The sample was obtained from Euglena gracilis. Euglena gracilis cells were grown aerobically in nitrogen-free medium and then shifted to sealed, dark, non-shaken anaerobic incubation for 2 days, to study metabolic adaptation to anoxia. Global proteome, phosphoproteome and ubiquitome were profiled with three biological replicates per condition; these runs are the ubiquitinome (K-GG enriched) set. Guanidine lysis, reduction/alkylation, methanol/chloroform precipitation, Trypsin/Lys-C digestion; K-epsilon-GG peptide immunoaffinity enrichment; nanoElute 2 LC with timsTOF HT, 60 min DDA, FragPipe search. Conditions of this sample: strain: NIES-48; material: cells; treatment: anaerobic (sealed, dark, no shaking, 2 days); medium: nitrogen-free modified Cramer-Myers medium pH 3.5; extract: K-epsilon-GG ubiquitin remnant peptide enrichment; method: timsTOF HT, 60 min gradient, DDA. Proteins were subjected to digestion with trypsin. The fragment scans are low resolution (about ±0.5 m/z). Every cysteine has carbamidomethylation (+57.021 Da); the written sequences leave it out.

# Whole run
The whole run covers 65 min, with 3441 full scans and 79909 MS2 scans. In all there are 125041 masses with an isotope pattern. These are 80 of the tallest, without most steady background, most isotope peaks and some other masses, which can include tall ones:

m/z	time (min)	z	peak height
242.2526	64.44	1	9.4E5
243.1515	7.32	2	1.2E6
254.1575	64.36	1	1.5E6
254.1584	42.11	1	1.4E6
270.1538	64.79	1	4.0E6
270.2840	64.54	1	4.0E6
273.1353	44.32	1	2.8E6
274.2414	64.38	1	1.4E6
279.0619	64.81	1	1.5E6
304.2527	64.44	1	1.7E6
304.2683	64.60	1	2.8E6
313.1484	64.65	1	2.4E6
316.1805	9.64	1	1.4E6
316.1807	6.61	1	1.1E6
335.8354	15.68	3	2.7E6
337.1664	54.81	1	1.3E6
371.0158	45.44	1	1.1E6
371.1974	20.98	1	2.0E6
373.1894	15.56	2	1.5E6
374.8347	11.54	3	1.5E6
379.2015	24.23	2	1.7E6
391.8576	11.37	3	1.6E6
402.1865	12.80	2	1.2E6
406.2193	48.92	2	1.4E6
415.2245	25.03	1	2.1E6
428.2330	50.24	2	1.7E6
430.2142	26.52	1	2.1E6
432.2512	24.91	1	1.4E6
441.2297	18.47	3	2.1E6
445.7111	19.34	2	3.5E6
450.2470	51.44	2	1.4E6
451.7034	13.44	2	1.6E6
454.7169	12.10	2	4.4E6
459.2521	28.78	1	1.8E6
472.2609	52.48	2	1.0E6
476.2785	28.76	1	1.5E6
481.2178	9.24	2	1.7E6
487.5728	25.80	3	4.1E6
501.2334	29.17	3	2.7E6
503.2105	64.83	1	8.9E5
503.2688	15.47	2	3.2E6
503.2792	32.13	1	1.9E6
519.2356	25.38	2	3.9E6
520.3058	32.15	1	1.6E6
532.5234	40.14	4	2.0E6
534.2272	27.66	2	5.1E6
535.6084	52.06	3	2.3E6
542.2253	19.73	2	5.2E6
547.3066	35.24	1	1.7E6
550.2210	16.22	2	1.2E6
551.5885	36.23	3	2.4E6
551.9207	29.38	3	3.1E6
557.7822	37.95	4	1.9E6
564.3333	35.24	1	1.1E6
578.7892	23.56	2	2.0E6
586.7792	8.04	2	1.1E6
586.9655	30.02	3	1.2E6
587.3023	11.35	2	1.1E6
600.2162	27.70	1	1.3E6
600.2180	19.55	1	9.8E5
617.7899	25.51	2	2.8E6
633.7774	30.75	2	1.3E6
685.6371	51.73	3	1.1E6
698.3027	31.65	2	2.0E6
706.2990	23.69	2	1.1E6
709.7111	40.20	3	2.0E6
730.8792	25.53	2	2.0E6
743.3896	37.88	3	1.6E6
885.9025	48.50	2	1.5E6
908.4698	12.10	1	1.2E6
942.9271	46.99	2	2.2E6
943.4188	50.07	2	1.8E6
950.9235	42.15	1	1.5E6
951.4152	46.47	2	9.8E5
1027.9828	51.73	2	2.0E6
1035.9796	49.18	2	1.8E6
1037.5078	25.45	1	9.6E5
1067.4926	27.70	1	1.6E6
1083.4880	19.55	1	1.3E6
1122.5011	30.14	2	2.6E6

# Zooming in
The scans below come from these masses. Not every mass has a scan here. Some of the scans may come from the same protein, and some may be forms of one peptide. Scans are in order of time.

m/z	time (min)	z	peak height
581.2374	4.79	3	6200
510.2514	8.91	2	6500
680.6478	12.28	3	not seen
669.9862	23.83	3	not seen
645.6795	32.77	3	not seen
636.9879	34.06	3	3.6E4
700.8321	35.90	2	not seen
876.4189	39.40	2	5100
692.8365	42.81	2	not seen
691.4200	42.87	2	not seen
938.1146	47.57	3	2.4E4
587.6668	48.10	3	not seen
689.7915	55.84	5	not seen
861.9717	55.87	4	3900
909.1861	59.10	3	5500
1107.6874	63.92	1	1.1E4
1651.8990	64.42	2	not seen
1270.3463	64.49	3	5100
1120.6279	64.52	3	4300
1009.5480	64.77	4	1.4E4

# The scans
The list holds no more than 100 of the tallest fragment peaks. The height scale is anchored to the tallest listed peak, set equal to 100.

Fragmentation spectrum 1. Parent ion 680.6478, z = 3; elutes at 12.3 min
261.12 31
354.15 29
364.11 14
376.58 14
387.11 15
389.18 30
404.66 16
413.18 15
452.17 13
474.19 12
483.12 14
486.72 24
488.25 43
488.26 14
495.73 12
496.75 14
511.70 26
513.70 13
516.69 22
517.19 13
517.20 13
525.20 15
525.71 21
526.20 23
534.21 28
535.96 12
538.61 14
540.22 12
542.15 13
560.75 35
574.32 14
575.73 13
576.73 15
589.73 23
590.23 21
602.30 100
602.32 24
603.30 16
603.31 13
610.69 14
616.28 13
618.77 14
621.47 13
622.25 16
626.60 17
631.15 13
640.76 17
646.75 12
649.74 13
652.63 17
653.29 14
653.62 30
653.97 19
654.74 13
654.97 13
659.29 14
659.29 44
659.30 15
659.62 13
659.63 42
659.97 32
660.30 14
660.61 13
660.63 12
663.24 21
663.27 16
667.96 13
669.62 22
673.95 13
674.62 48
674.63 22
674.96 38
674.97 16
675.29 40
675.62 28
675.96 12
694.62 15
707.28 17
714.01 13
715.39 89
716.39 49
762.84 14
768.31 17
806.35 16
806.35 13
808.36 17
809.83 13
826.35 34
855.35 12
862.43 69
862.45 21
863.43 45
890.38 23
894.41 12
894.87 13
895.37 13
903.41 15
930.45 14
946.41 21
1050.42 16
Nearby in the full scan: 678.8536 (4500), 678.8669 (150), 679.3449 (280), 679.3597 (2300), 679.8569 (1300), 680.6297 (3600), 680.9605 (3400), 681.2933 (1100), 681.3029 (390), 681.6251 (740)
Assignment: M(ox)STK(gg)EVDEQM(ox)LNVQNK
Match probability: 0.99
From: Tubulin beta chain (TUBB, P12457, Euglena gracilis)
Matched peaks: 602.30 (y5), 715.39 (y6), 862.43 (y7), 716.39 (y6 M+1), 674.62 (prec-18^3+), 488.25 (y4), 560.75 (y9^2+), 826.35 (b13^2+), 261.12 (y2), 389.18 (y3), 354.15 (b5^2+), 589.73 (b9^2+), 890.38 (b14^2+), 663.24 (b10^2+), 525.71 (b8^2+), 707.28 (b5), 806.35 (b6), 1050.42 (b8), 903.41 (y14^2+ or b7-18), 495.73 (y8^2+)

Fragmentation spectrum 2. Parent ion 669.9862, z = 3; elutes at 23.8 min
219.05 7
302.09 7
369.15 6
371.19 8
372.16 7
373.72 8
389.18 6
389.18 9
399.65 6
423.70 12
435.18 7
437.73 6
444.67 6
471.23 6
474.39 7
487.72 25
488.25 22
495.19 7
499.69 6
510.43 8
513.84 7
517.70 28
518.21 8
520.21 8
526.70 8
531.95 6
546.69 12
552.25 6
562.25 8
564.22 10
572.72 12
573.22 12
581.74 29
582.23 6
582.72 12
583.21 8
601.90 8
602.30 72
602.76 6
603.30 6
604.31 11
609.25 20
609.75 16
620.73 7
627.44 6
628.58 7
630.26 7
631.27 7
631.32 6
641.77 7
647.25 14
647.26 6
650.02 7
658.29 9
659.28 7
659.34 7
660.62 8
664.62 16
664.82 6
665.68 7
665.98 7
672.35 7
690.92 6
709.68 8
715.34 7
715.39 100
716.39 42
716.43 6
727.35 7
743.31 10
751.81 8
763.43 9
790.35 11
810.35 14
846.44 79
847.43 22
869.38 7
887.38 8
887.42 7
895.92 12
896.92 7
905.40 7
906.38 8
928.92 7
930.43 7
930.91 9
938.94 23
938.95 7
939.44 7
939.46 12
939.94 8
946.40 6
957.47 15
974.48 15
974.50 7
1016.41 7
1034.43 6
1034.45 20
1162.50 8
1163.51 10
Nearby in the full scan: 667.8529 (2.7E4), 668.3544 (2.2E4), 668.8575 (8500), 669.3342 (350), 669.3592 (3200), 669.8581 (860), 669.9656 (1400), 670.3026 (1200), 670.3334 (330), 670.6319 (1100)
Compared with scan 1, this peptide measures about 31.98 Da lighter. Recurring here: scan 1's y3, y4, y5 and y6. Shifted by that mass, divided by the ion's charge: scan 1's b10^2+ to 647.25, b13^2+ to 810.35.
Assignment: MSTK(gg)EVDEQMLNVQNK
Match probability: 0.99
From: Tubulin beta chain (TUBB, P12457, Euglena gracilis)
Matched peaks: 715.39 (y6), 846.44 (y7), 602.30 (y5), 716.39 (y6 M+1), 581.74 (b9^2+), 517.70 (b8^2+), 487.72 (y8^2+), 938.94 (y15^2+), 847.43 (y7 M+1), 488.25 (y4), 1034.45 (b8), 609.75 (y10^2+), 974.48 (y8), 957.47 (y8-17), 810.35 (b13^2+), 647.25 (b10^2+), 895.92 (y14^2+), 423.70 (y7^2+), 572.72 (b9-18^2+), 790.35 (b6), 389.18 (y3), 1162.50 (b9), 887.38 (b7-18), 371.19 (y3-18), 562.25 (b4), 1016.41 (b8-18), 302.09 (b3-18), 905.40 (b7), 219.05 (b2), 471.23 (y4-17), 552.25 (y9^2+)

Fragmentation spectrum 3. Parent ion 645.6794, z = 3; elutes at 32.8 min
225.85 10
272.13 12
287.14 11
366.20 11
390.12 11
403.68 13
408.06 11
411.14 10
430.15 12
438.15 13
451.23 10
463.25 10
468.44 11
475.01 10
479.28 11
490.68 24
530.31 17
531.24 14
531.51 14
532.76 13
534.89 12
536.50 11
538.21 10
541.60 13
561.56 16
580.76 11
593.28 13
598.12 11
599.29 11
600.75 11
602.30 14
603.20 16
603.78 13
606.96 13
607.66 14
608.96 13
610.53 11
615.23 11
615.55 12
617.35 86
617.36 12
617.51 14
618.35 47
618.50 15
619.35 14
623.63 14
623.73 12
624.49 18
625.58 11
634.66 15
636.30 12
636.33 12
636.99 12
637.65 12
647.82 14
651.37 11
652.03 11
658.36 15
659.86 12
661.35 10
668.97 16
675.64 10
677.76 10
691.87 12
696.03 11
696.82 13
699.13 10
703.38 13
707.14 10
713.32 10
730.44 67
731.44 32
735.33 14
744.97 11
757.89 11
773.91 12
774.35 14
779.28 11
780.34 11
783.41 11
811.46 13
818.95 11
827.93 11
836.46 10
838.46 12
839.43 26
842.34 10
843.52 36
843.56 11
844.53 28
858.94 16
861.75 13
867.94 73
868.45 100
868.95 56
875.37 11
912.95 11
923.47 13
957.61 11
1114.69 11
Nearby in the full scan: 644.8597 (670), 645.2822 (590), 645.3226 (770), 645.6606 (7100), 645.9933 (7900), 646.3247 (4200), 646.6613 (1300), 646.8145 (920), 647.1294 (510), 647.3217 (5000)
Assignment: SLGGGTGSGM(ox)GTLLISK(gg)IR
Match probability: 0.99
From: Tubulin beta chain (TUBB, P12457, Euglena gracilis)
Matched peaks: 868.45 (y17^2+), 617.35 (y4), 730.44 (y5), 843.52 (y6), 731.44 (y5 M+1), 839.43 (y16^2+), 530.31 (y3), 703.38 (y12^2+ or b16^2+), 659.86 (y11^2+ or b15^2+), 599.29 (b8-18 or y4-18), 1114.69 (y9), 411.14 (b10^2+)

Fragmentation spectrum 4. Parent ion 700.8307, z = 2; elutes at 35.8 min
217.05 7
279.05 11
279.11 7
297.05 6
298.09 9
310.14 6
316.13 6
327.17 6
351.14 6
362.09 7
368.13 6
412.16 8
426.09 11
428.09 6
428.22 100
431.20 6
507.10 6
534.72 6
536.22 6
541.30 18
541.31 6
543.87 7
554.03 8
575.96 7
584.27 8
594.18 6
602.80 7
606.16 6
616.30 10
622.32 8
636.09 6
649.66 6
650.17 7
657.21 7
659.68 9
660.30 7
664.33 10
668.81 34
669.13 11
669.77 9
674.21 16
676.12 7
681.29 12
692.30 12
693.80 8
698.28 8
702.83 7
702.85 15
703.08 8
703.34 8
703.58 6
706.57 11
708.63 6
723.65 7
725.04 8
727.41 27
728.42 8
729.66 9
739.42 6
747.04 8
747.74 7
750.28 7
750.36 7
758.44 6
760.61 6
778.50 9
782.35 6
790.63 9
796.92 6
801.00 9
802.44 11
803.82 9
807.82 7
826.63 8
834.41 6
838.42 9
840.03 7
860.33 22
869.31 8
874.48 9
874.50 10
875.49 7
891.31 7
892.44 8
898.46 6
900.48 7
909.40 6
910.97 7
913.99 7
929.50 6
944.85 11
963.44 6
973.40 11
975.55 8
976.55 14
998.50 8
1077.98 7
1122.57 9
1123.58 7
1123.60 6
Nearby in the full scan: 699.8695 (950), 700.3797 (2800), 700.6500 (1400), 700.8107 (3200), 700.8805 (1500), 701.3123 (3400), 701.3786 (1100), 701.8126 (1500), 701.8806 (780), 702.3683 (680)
Assignment: M(ox)MM(ox)TFSVIPSPK
Match probability: 0.60
Next best: MM(ox)M(ox)TFSVIPSPK - 0.35; M(ox)M(ox)MTFSVIPSPK - 0.05
From: Tubulin beta chain (TUBB, P12457, Euglena gracilis)
Matched peaks for the leading candidate: 428.22 (y4), 727.41 (y7), 860.33 (b7), 541.30 (y5), 674.21 (b5), 426.09 (b3), 279.05 (b2), 973.40 (b8), 874.50 (y8), 1122.57 (y10), 975.55 (y9), 622.32 (y6-18), 728.42 (y7 M+1), 1123.58 (y10 M+1), 875.49 (y8 M+1)

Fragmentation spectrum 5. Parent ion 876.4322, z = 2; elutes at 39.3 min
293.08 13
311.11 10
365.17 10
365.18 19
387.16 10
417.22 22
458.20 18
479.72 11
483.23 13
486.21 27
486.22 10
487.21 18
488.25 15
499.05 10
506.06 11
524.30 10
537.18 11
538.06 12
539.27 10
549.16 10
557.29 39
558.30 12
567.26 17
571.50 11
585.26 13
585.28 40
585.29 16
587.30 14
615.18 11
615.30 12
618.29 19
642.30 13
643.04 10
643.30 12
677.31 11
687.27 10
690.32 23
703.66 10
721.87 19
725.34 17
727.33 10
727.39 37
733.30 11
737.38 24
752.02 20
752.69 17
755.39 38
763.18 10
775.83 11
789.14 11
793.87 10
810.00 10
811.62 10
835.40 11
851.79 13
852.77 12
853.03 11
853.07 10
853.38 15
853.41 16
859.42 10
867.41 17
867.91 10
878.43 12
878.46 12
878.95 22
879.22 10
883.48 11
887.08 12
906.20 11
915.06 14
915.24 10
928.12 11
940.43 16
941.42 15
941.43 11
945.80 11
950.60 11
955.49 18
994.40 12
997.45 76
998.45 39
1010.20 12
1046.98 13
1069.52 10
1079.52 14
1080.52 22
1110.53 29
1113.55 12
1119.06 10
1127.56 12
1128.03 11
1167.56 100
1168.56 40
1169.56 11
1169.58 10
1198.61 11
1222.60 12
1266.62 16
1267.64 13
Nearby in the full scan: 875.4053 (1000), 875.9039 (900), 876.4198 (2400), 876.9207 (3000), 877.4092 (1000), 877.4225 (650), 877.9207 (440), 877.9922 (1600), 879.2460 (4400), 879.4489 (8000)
Assignment: LGEWVGLGSYDSAGNVK
Match probability: 0.99
From: 40S ribosomal protein S12 (A0A7L5NVP5, Euglena gracilis)
Matched peaks: 1167.56 (y12), 997.45 (y10), 585.28 (b5), 1168.56 (y12 M+1), 998.45 (y10 M+1), 557.29 (a5 or y6-18), 755.39 (b7), 1110.53 (y11), 486.21 (b4), 737.38 (b7-18), 690.32 (y7), 417.22 (y4), 458.20 (a4), 867.41 (prec-18^2+), 567.26 (b5-18), 1266.62 (y13), 940.43 (y9), 853.41 (y8), 488.25 (y5), 642.30 (b6), 1267.64 (y13 M+1), 835.40 (y8-18)

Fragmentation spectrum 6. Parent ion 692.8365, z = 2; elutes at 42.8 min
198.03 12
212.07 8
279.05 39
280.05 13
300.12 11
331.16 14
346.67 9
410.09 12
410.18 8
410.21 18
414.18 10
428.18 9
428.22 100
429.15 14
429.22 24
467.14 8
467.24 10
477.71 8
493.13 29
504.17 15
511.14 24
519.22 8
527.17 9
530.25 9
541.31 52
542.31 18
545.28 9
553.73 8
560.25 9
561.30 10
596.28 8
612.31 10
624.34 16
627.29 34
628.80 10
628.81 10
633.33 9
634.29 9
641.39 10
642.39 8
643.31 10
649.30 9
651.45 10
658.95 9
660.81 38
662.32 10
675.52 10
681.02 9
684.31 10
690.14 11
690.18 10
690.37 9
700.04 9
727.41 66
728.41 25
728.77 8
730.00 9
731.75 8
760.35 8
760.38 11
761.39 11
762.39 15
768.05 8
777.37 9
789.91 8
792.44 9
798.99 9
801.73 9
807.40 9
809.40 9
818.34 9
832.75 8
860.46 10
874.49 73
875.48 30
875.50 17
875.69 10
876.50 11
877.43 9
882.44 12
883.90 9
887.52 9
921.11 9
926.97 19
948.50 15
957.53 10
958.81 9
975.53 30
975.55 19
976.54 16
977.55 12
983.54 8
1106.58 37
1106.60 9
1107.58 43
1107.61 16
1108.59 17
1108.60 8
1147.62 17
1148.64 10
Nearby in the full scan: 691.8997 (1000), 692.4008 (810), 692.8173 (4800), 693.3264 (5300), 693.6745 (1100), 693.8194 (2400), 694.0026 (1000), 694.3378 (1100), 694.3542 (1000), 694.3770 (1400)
Assignment: MM(ox)MTFSVIPSPK
Match probability: 0.85
Next best: M(ox)MMTFSVIPSPK - 0.15
From: Tubulin beta chain (TUBB, P12457, Euglena gracilis)
Matched peaks for the leading candidate: 428.22 (y4), 874.49 (y8), 727.41 (y7), 541.31 (y5), 279.05 (b2), 1106.58 (y10), 627.29 (y11^2+), 975.53 (y9), 875.48 (y8 M+1), 493.13 (b4-18), 728.41 (y7 M+1), 511.14 (b4), 542.31 (y5 M+1), 429.15 (y4 M+1), 331.16 (y3), 410.09 (b3), 957.53 (y9-18 or b8)

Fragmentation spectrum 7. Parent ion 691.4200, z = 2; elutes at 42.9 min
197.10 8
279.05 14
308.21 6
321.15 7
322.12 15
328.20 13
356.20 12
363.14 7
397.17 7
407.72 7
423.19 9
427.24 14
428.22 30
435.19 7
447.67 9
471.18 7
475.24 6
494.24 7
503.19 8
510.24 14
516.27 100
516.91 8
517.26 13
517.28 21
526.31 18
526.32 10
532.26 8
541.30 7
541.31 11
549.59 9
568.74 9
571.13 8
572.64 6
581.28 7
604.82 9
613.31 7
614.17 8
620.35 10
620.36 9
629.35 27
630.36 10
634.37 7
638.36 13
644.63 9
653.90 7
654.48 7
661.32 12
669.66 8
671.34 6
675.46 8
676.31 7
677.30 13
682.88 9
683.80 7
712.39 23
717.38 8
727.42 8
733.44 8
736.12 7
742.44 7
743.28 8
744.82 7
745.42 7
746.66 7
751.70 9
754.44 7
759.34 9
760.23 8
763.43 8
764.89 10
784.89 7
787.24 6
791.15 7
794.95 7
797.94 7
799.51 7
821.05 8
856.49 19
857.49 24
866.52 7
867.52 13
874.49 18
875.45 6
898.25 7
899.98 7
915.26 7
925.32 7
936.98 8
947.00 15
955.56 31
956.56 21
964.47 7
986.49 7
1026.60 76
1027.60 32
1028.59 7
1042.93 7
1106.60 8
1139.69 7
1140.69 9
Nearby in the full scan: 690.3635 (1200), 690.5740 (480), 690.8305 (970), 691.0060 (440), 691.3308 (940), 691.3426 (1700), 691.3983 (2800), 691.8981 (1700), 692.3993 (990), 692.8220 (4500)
Assignment: K(gg)LAVNLIPFPR
Match probability: 0.99
From: Tubulin beta chain (TUBB, P12457, Euglena gracilis)
Matched peaks: 516.27 (y4), 1026.60 (y9), 1027.60 (y9 M+1), 955.56 (y8), 629.35 (y5), 956.56 (y8 M+1), 856.49 (y7), 526.31 (b4), 427.24 (b3), 328.20 (a2), 356.20 (b2), 630.36 (y5 M+1), 1139.69 (y10), 742.44 (y6), 866.52 (b7)

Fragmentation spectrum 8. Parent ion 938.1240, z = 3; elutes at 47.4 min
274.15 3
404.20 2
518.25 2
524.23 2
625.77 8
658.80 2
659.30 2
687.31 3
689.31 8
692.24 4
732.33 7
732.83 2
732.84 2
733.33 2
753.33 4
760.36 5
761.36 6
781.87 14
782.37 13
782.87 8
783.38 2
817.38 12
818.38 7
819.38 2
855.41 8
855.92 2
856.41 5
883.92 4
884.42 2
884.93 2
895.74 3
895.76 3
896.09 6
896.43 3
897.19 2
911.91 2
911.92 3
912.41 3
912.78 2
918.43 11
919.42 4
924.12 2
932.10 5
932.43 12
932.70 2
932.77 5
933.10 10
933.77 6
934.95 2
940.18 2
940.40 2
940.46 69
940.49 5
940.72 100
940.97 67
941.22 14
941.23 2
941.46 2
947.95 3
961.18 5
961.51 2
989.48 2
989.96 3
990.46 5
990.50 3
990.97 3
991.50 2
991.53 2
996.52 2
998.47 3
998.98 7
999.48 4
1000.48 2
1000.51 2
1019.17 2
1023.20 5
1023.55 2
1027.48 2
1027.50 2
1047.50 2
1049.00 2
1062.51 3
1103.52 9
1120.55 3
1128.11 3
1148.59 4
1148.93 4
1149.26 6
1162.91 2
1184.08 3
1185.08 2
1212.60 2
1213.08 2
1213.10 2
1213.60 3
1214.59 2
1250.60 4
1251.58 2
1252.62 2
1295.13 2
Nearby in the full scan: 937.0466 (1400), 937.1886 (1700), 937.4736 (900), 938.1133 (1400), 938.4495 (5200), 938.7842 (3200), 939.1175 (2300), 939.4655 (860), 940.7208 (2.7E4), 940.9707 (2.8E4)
Assignment: AGPYGQIFRPDNFVFGQTGAGNNWAK
Match probability: 0.99
From: Tubulin beta chain (TUBB, P12457, Euglena gracilis)
Matched peaks: 781.87 (b14^2+), 817.38 (y8), 932.43 (prec-18^3+), 918.43 (y9), 1103.52 (y11), 689.31 (y6), 625.77 (y12^2+), 818.38 (y8 M+1), 732.33 (b13^2+), 990.46 (b9), 760.36 (y7), 1250.60 (y12), 883.92 (b16^2+), 919.42 (y9 M+1), 998.47 (b18^2+), 1062.51 (b20^2+), 911.92 (y17^2+), 687.31 (b7), 1184.08 (y21^2+), 947.95 (b17^2+), 1251.58 (y12 M+1), 1212.60 (y22^2+), 518.25 (y4)

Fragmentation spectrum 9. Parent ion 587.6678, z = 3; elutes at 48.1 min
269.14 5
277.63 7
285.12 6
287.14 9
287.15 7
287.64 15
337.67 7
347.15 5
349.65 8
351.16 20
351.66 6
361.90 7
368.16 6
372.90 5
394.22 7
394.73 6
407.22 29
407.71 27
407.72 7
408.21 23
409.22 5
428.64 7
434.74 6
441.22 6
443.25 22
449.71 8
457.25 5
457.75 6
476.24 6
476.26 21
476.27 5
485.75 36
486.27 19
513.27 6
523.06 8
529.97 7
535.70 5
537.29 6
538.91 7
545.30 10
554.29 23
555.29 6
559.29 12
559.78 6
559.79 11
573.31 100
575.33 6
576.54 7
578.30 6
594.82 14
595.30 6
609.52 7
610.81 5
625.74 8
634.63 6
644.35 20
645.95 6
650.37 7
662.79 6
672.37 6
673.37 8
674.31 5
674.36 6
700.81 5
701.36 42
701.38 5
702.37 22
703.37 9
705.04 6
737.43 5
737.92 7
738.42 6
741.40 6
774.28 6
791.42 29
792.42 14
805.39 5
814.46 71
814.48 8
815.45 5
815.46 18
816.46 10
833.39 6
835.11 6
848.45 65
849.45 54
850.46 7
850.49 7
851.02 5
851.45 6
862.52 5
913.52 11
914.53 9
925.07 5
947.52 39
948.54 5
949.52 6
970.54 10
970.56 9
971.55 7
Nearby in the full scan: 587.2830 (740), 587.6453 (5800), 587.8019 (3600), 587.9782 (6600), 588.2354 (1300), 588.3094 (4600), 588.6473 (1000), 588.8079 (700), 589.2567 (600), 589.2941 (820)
Assignment: RLHFFLVGFAPLTSR
Match probability: 0.99
From: Tubulin beta chain (TUBB, P12457, Euglena gracilis)
Matched peaks: 573.31 (y5), 814.46 (b6), 848.45 (y8), 701.36 (b5), 947.52 (y9), 485.75 (b8^2+), 791.42 (y7), 407.22 (b3), 407.71 (b6^2+), 554.29 (b4), 476.26 (y4), 351.16 (b5^2+), 644.35 (y6), 594.82 (b10^2+), 792.42 (y7 M+1), 559.29 (b9^2+), 913.52 (b7), 970.54 (b8), 287.14 (y5^2+), 673.37 (a5), 537.29 (b4-17), 948.54 (y9 M+1)

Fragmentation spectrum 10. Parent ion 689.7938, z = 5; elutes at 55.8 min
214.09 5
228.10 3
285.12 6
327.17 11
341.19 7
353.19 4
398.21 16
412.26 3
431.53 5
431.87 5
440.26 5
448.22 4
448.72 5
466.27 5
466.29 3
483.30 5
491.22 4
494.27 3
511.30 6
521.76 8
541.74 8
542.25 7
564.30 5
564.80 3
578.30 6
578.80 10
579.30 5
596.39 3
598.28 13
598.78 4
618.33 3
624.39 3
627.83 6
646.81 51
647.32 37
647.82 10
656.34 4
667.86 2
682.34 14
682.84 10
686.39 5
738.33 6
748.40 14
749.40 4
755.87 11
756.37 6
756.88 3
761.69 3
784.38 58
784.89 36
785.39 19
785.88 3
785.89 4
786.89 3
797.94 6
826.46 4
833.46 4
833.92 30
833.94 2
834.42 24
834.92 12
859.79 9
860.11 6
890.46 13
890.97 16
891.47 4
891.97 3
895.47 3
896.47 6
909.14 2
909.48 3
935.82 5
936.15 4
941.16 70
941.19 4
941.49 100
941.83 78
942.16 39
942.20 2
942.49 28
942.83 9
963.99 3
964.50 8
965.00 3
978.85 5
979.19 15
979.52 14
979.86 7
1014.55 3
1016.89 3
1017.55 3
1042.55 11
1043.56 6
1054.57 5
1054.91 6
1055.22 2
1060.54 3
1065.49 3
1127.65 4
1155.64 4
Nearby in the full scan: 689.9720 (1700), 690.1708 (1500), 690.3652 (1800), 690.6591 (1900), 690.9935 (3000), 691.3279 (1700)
Assignment: LAVNLIPFPRLHFFLVGFAPLTSRGSQQYR
Match probability: 0.90
From: Tubulin beta chain (TUBB, P12457, Euglena gracilis)
Matched peaks: 941.49 (y24^3+), 784.38 (y14^2+), 646.81 (y11^2+), 833.92 (y15^2+), 890.97 (y16^2+), 398.21 (b4), 979.19 (y25^3+), 682.34 (y12^2+), 598.28 (y10^2+), 755.87 (y13^2+), 859.79 (y22^3+), 541.74 (y9^2+), 511.30 (b5), 738.33 (y6), 466.27 (y3), 624.39 (b6)

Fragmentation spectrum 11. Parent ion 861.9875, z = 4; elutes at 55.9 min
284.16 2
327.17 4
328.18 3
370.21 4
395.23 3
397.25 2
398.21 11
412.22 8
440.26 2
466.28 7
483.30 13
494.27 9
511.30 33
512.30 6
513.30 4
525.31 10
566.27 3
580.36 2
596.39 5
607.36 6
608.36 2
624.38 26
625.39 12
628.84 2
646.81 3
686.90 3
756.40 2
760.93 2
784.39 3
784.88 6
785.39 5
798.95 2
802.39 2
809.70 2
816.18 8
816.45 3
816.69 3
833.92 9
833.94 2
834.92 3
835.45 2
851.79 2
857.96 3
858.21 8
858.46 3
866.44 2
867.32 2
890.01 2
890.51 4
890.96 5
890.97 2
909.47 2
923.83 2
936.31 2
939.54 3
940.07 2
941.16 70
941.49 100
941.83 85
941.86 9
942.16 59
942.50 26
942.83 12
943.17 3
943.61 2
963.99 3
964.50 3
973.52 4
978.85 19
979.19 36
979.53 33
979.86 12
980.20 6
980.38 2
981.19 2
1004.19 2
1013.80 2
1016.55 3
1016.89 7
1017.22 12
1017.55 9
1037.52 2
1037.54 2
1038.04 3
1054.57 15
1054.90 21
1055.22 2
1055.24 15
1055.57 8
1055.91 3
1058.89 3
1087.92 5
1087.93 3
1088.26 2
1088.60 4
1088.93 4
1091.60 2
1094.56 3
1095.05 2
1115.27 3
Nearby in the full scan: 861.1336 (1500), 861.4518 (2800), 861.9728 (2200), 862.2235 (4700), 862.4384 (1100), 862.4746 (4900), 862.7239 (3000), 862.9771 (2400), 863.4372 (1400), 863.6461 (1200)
Same neutral mass as scan 10, in a different charge state and at about the same time. Recurring here: scan 10's b4, b5, b6, y3, y15^2+, y24^3+ and y25^3+.
Assignment: LAVNLIPFPRLHFFLVGFAPLTSRGSQQYR
Match probability: 0.90
From: Tubulin beta chain (TUBB, P12457, Euglena gracilis)
Matched peaks: 941.49 (y24^3+), 979.19 (y25^3+), 511.30 (b5), 624.38 (b6), 1054.90 (y27^3+), 483.30 (a5 or b9^2+), 625.39 (b6 M+1), 398.21 (b4), 833.92 (y15^2+), 494.27 (b5-17), 466.28 (y3), 512.30 (b5 M+1), 284.16 (b3)

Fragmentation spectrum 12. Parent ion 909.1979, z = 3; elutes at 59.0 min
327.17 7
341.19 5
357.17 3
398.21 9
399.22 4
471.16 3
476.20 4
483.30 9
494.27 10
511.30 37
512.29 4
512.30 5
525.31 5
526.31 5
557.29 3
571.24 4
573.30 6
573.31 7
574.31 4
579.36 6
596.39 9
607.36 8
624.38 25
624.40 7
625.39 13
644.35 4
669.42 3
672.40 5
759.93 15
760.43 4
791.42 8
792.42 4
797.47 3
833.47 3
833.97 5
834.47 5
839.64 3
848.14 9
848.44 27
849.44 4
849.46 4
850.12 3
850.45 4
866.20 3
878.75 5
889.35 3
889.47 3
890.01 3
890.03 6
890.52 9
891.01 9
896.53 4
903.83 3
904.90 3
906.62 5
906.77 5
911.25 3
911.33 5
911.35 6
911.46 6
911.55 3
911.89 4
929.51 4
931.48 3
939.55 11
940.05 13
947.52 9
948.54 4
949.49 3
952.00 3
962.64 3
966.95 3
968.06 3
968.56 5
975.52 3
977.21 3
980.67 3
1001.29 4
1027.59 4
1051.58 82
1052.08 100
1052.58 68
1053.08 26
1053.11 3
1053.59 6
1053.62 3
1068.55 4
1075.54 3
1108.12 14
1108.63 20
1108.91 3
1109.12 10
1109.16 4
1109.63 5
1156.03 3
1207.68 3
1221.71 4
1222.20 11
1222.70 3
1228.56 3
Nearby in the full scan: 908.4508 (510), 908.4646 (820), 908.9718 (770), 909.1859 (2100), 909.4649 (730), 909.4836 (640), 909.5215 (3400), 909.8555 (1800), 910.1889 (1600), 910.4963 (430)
Compared with scan 11, this peptide measures about 719.35 Da lighter. Shared peaks include that scan's b4, b5 and b6.
Assignment: LAVNLIPFPRLHFFLVGFAPLTSR
Match probability: 0.99
From: Tubulin beta chain (TUBB, P12457, Euglena gracilis)
Matched peaks: 1052.08 (y18^2+), 511.30 (b5), 848.44 (y8), 624.38 (b6), 1108.63 (y19^2+), 759.93 (b13^2+), 940.05 (b16^2+), 494.27 (b5-17), 483.30 (a5 or b9^2+), 848.14 (y22^3+), 947.52 (y9), 398.21 (b4), 890.52 (b15^2+), 596.39 (a6), 607.36 (b6-17), 791.42 (y7), 573.31 (y5), 849.44 (y8 M+1), 476.20 (y4), 1221.71 (y21^2+), 792.42 (y7 M+1), 512.29 (b5 M+1), 574.31 (y5 M+1), 644.35 (y6), 1207.68 (y11), 833.47 (b14^2+)

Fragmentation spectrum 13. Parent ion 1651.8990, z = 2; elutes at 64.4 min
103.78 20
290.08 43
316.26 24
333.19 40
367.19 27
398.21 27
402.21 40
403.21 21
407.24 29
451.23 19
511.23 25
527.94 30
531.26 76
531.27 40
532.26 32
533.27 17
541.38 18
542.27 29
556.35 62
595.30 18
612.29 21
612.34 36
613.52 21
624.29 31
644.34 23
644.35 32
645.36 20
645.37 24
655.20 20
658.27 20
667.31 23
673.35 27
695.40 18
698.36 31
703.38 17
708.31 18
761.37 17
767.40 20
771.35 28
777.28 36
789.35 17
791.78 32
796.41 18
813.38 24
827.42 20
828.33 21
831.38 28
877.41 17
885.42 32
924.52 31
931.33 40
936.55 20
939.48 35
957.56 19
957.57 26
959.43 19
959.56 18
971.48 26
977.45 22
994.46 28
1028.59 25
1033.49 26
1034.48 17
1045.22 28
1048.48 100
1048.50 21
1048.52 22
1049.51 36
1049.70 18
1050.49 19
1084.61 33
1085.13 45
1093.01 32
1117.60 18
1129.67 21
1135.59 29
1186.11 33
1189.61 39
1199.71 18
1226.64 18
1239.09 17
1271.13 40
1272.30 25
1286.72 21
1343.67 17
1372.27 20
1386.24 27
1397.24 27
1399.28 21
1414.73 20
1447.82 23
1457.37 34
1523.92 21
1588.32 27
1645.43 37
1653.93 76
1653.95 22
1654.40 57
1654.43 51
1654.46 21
Assignment: YFTTYLSTAPVVAVLWFTLTASLLIEINR
Match probability: 0.90
From: Photosystem I reaction center subunit IX (psaJ, P30394, Euglena gracilis)
Matched peaks: 1048.48 (b9), 531.26 (y4), 402.21 (y3), 644.35 (y5), 771.35 (b6-18), 957.57 (y8), 1028.59 (y9), 977.45 (b8), 1129.67 (y10), 1414.73 (b13), 658.27 (b5-18), 959.43 (b8-18), 1226.64 (b11-18), 1117.60 (a10), 1343.67 (b12 or y12), 789.35 (b6), 761.37 (a6)

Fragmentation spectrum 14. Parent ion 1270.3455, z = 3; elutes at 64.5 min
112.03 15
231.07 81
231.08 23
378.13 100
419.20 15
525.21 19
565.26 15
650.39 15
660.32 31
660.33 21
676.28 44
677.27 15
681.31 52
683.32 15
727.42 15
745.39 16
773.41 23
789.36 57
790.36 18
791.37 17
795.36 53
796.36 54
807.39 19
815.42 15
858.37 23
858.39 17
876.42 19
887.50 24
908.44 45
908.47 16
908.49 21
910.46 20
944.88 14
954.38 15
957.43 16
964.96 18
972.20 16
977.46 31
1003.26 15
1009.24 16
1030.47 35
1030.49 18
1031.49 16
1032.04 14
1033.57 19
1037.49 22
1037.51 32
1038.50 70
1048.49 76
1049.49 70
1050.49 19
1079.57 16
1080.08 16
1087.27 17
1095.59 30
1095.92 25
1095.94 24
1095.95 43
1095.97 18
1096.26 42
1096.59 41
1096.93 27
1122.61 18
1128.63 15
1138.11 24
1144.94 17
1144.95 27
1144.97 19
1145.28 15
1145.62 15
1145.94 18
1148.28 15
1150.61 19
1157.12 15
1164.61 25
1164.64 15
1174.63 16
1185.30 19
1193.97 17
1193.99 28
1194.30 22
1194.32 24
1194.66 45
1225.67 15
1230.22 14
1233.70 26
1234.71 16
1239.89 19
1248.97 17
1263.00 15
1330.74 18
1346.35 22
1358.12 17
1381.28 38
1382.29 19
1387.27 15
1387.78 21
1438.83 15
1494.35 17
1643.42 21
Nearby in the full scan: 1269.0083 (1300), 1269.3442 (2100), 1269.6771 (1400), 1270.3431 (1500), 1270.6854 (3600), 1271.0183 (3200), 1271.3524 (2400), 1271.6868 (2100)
Compared with scan 13, the neutral mass is about 506.23 Da heavier. Recurring here: that scan's b6, b8 and b9. Moved by the same mass: scan 13's y3 to 908.44 (y7 here), y4 to 1037.51 (y8 here), y5 to 1150.61 (y9 here).
Assignment: YFTTYLSTAPVVAVLWFTLTASLLIEINRFFPD
Match probability: 0.99
From: Photosystem I reaction center subunit IX (psaJ, P30394, Euglena gracilis)
Matched peaks: 378.13 (y3), 231.07 (y2), 1048.49 (b9), 789.36 (b6), 795.36 (y6), 681.31 (y5), 908.44 (y7), 676.28 (b5), 1381.28 (y24^2+), 1030.47 (b9-18), 1037.51 (y8), 977.46 (b8), 1233.70 (y21^2+), 1164.61 (b21-18^2+), 1138.11 (b20^2+), 858.37 (b7-18), 525.21 (y4), 1150.61 (y9), 876.42 (b7), 790.36 (b6 M+1), 1387.27 (b25^2+), 677.27 (b5 M+1), 1145.62 (b10)

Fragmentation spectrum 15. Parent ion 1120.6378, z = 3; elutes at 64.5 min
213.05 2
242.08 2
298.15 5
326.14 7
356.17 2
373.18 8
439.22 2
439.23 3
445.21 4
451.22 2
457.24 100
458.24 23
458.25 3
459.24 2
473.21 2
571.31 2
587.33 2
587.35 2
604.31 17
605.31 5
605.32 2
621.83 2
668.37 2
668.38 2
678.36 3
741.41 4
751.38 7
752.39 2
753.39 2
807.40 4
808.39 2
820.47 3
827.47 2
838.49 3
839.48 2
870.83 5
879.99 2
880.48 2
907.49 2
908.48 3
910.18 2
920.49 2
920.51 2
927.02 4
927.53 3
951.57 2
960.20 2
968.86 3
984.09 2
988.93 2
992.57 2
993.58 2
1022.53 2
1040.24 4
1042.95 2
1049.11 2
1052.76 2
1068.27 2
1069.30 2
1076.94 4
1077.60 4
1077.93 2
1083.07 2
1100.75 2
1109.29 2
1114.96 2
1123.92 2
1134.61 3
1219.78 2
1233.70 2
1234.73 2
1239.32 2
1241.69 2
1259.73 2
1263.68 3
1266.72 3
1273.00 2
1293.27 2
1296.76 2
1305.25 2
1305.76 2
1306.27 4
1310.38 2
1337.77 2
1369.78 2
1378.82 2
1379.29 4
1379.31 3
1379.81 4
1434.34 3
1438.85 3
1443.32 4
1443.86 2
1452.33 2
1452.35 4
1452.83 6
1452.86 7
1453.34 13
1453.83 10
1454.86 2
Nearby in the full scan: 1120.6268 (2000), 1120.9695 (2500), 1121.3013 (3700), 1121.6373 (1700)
Assignment: LSTAPVVAVLWFTLTASLLIEINRFFPDIL
Match probability: 0.90
From: Photosystem I reaction center subunit IX (psaJ, P30394, Euglena gracilis)
Matched peaks: 457.24 (y4), 458.24 (y4 M+1), 604.31 (y5), 373.18 (b4), 751.38 (y6), 605.31 (y5 M+1), 1452.35 (b26^2+), 820.47 (b9-18), 838.49 (b9), 1266.72 (b12-18), 439.23 (y4-18), 1263.68 (y10), 1134.61 (y9), 1305.25 (b24^2+), 668.37 (b7), 992.57 (b19^2+), 752.39 (y6 M+1), 907.49 (y7)

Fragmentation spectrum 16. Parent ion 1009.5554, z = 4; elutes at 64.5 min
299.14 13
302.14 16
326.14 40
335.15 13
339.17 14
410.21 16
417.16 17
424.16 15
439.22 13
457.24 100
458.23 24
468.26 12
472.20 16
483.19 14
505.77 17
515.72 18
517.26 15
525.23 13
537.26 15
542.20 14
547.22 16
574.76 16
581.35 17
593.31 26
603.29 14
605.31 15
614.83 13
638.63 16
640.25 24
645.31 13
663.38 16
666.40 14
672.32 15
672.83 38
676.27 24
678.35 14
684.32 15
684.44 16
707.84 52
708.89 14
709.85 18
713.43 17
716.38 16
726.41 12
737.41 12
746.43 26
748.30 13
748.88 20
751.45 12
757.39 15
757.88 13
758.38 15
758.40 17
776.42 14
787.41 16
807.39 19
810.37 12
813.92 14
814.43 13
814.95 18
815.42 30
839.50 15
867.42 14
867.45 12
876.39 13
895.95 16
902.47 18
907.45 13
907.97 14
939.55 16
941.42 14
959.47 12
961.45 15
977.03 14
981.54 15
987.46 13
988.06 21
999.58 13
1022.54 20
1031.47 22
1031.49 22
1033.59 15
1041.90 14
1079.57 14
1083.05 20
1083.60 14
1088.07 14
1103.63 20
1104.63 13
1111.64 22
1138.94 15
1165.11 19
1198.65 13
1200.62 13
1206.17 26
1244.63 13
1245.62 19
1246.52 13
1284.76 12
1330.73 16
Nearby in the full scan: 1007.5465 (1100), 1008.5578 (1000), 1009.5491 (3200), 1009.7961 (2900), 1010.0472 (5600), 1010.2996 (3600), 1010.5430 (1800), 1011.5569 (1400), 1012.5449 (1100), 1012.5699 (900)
Relative to scan 14, this peptide measures about 226.18 Da heavier. Recurring here: that scan's b5 and b7. Shifted by that mass: scan 14's y2 to 457.24 (y4 here), y4 to 751.45 (y6 here), y5 to 907.45 (y7 here).
Assignment: YFTTYLSTAPVVAVLWFTLTASLLIEINRFFPDIL
Match probability: 0.90
From: Photosystem I reaction center subunit IX (psaJ, P30394, Euglena gracilis)
Matched peaks: 457.24 (y4), 707.84 (b13^2+), 672.83 (b12^2+), 458.23 (y4 M+1), 676.27 (b5), 988.06 (y17^2+), 907.45 (y7), 876.39 (b7), 1244.63 (b11), 959.47 (b8-18), 751.45 (y6)

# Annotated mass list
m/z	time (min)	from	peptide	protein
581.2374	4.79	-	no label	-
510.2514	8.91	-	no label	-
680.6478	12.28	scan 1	M(ox)STK(gg)EVDEQM(ox)LNVQNK	TUBB
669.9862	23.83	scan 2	MSTK(gg)EVDEQMLNVQNK	TUBB
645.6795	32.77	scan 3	SLGGGTGSGM(ox)GTLLISK(gg)IR	TUBB
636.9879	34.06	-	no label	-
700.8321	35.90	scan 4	M(ox)MM(ox)TFSVIPSPK (site uncertain)	TUBB
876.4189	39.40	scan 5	LGEWVGLGSYDSAGNVK	40S ribosomal protein S12 (A0A7L5NVP5)
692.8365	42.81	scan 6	MM(ox)MTFSVIPSPK (site uncertain)	TUBB
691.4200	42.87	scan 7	K(gg)LAVNLIPFPR	TUBB
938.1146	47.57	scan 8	AGPYGQIFRPDNFVFGQTGAGNNWAK	TUBB
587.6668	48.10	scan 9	RLHFFLVGFAPLTSR	TUBB
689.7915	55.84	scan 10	LAVNLIPFPRLHFFLVGFAPLTSRGSQQYR	TUBB
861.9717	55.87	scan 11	LAVNLIPFPRLHFFLVGFAPLTSRGSQQYR	TUBB
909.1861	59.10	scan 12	LAVNLIPFPRLHFFLVGFAPLTSR	TUBB
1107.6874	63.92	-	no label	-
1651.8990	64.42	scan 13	YFTTYLSTAPVVAVLWFTLTASLLIEINR	psaJ
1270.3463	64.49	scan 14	YFTTYLSTAPVVAVLWFTLTASLLIEINRFFPD	psaJ
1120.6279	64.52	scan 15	LSTAPVVAVLWFTLTASLLIEINRFFPDIL	psaJ
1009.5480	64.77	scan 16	YFTTYLSTAPVVAVLWFTLTASLLIEINRFFPDIL	psaJ

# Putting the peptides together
- Scans 1, 2, 3, 4, 6, 7, 8, 9, 10, 11 and 12: 8 peptides of Tubulin beta chain (TUBB, P12457, Euglena gracilis). These scans cover residues 76-101, 136-154, 161-172, 249-279 and 318-333 of its 442 residues.
- Scans 13, 14, 15 and 16: 4 peptides of Photosystem I reaction center subunit IX (psaJ, P30394, Euglena gracilis). These scans cover residues 3-37 of its 37 residues.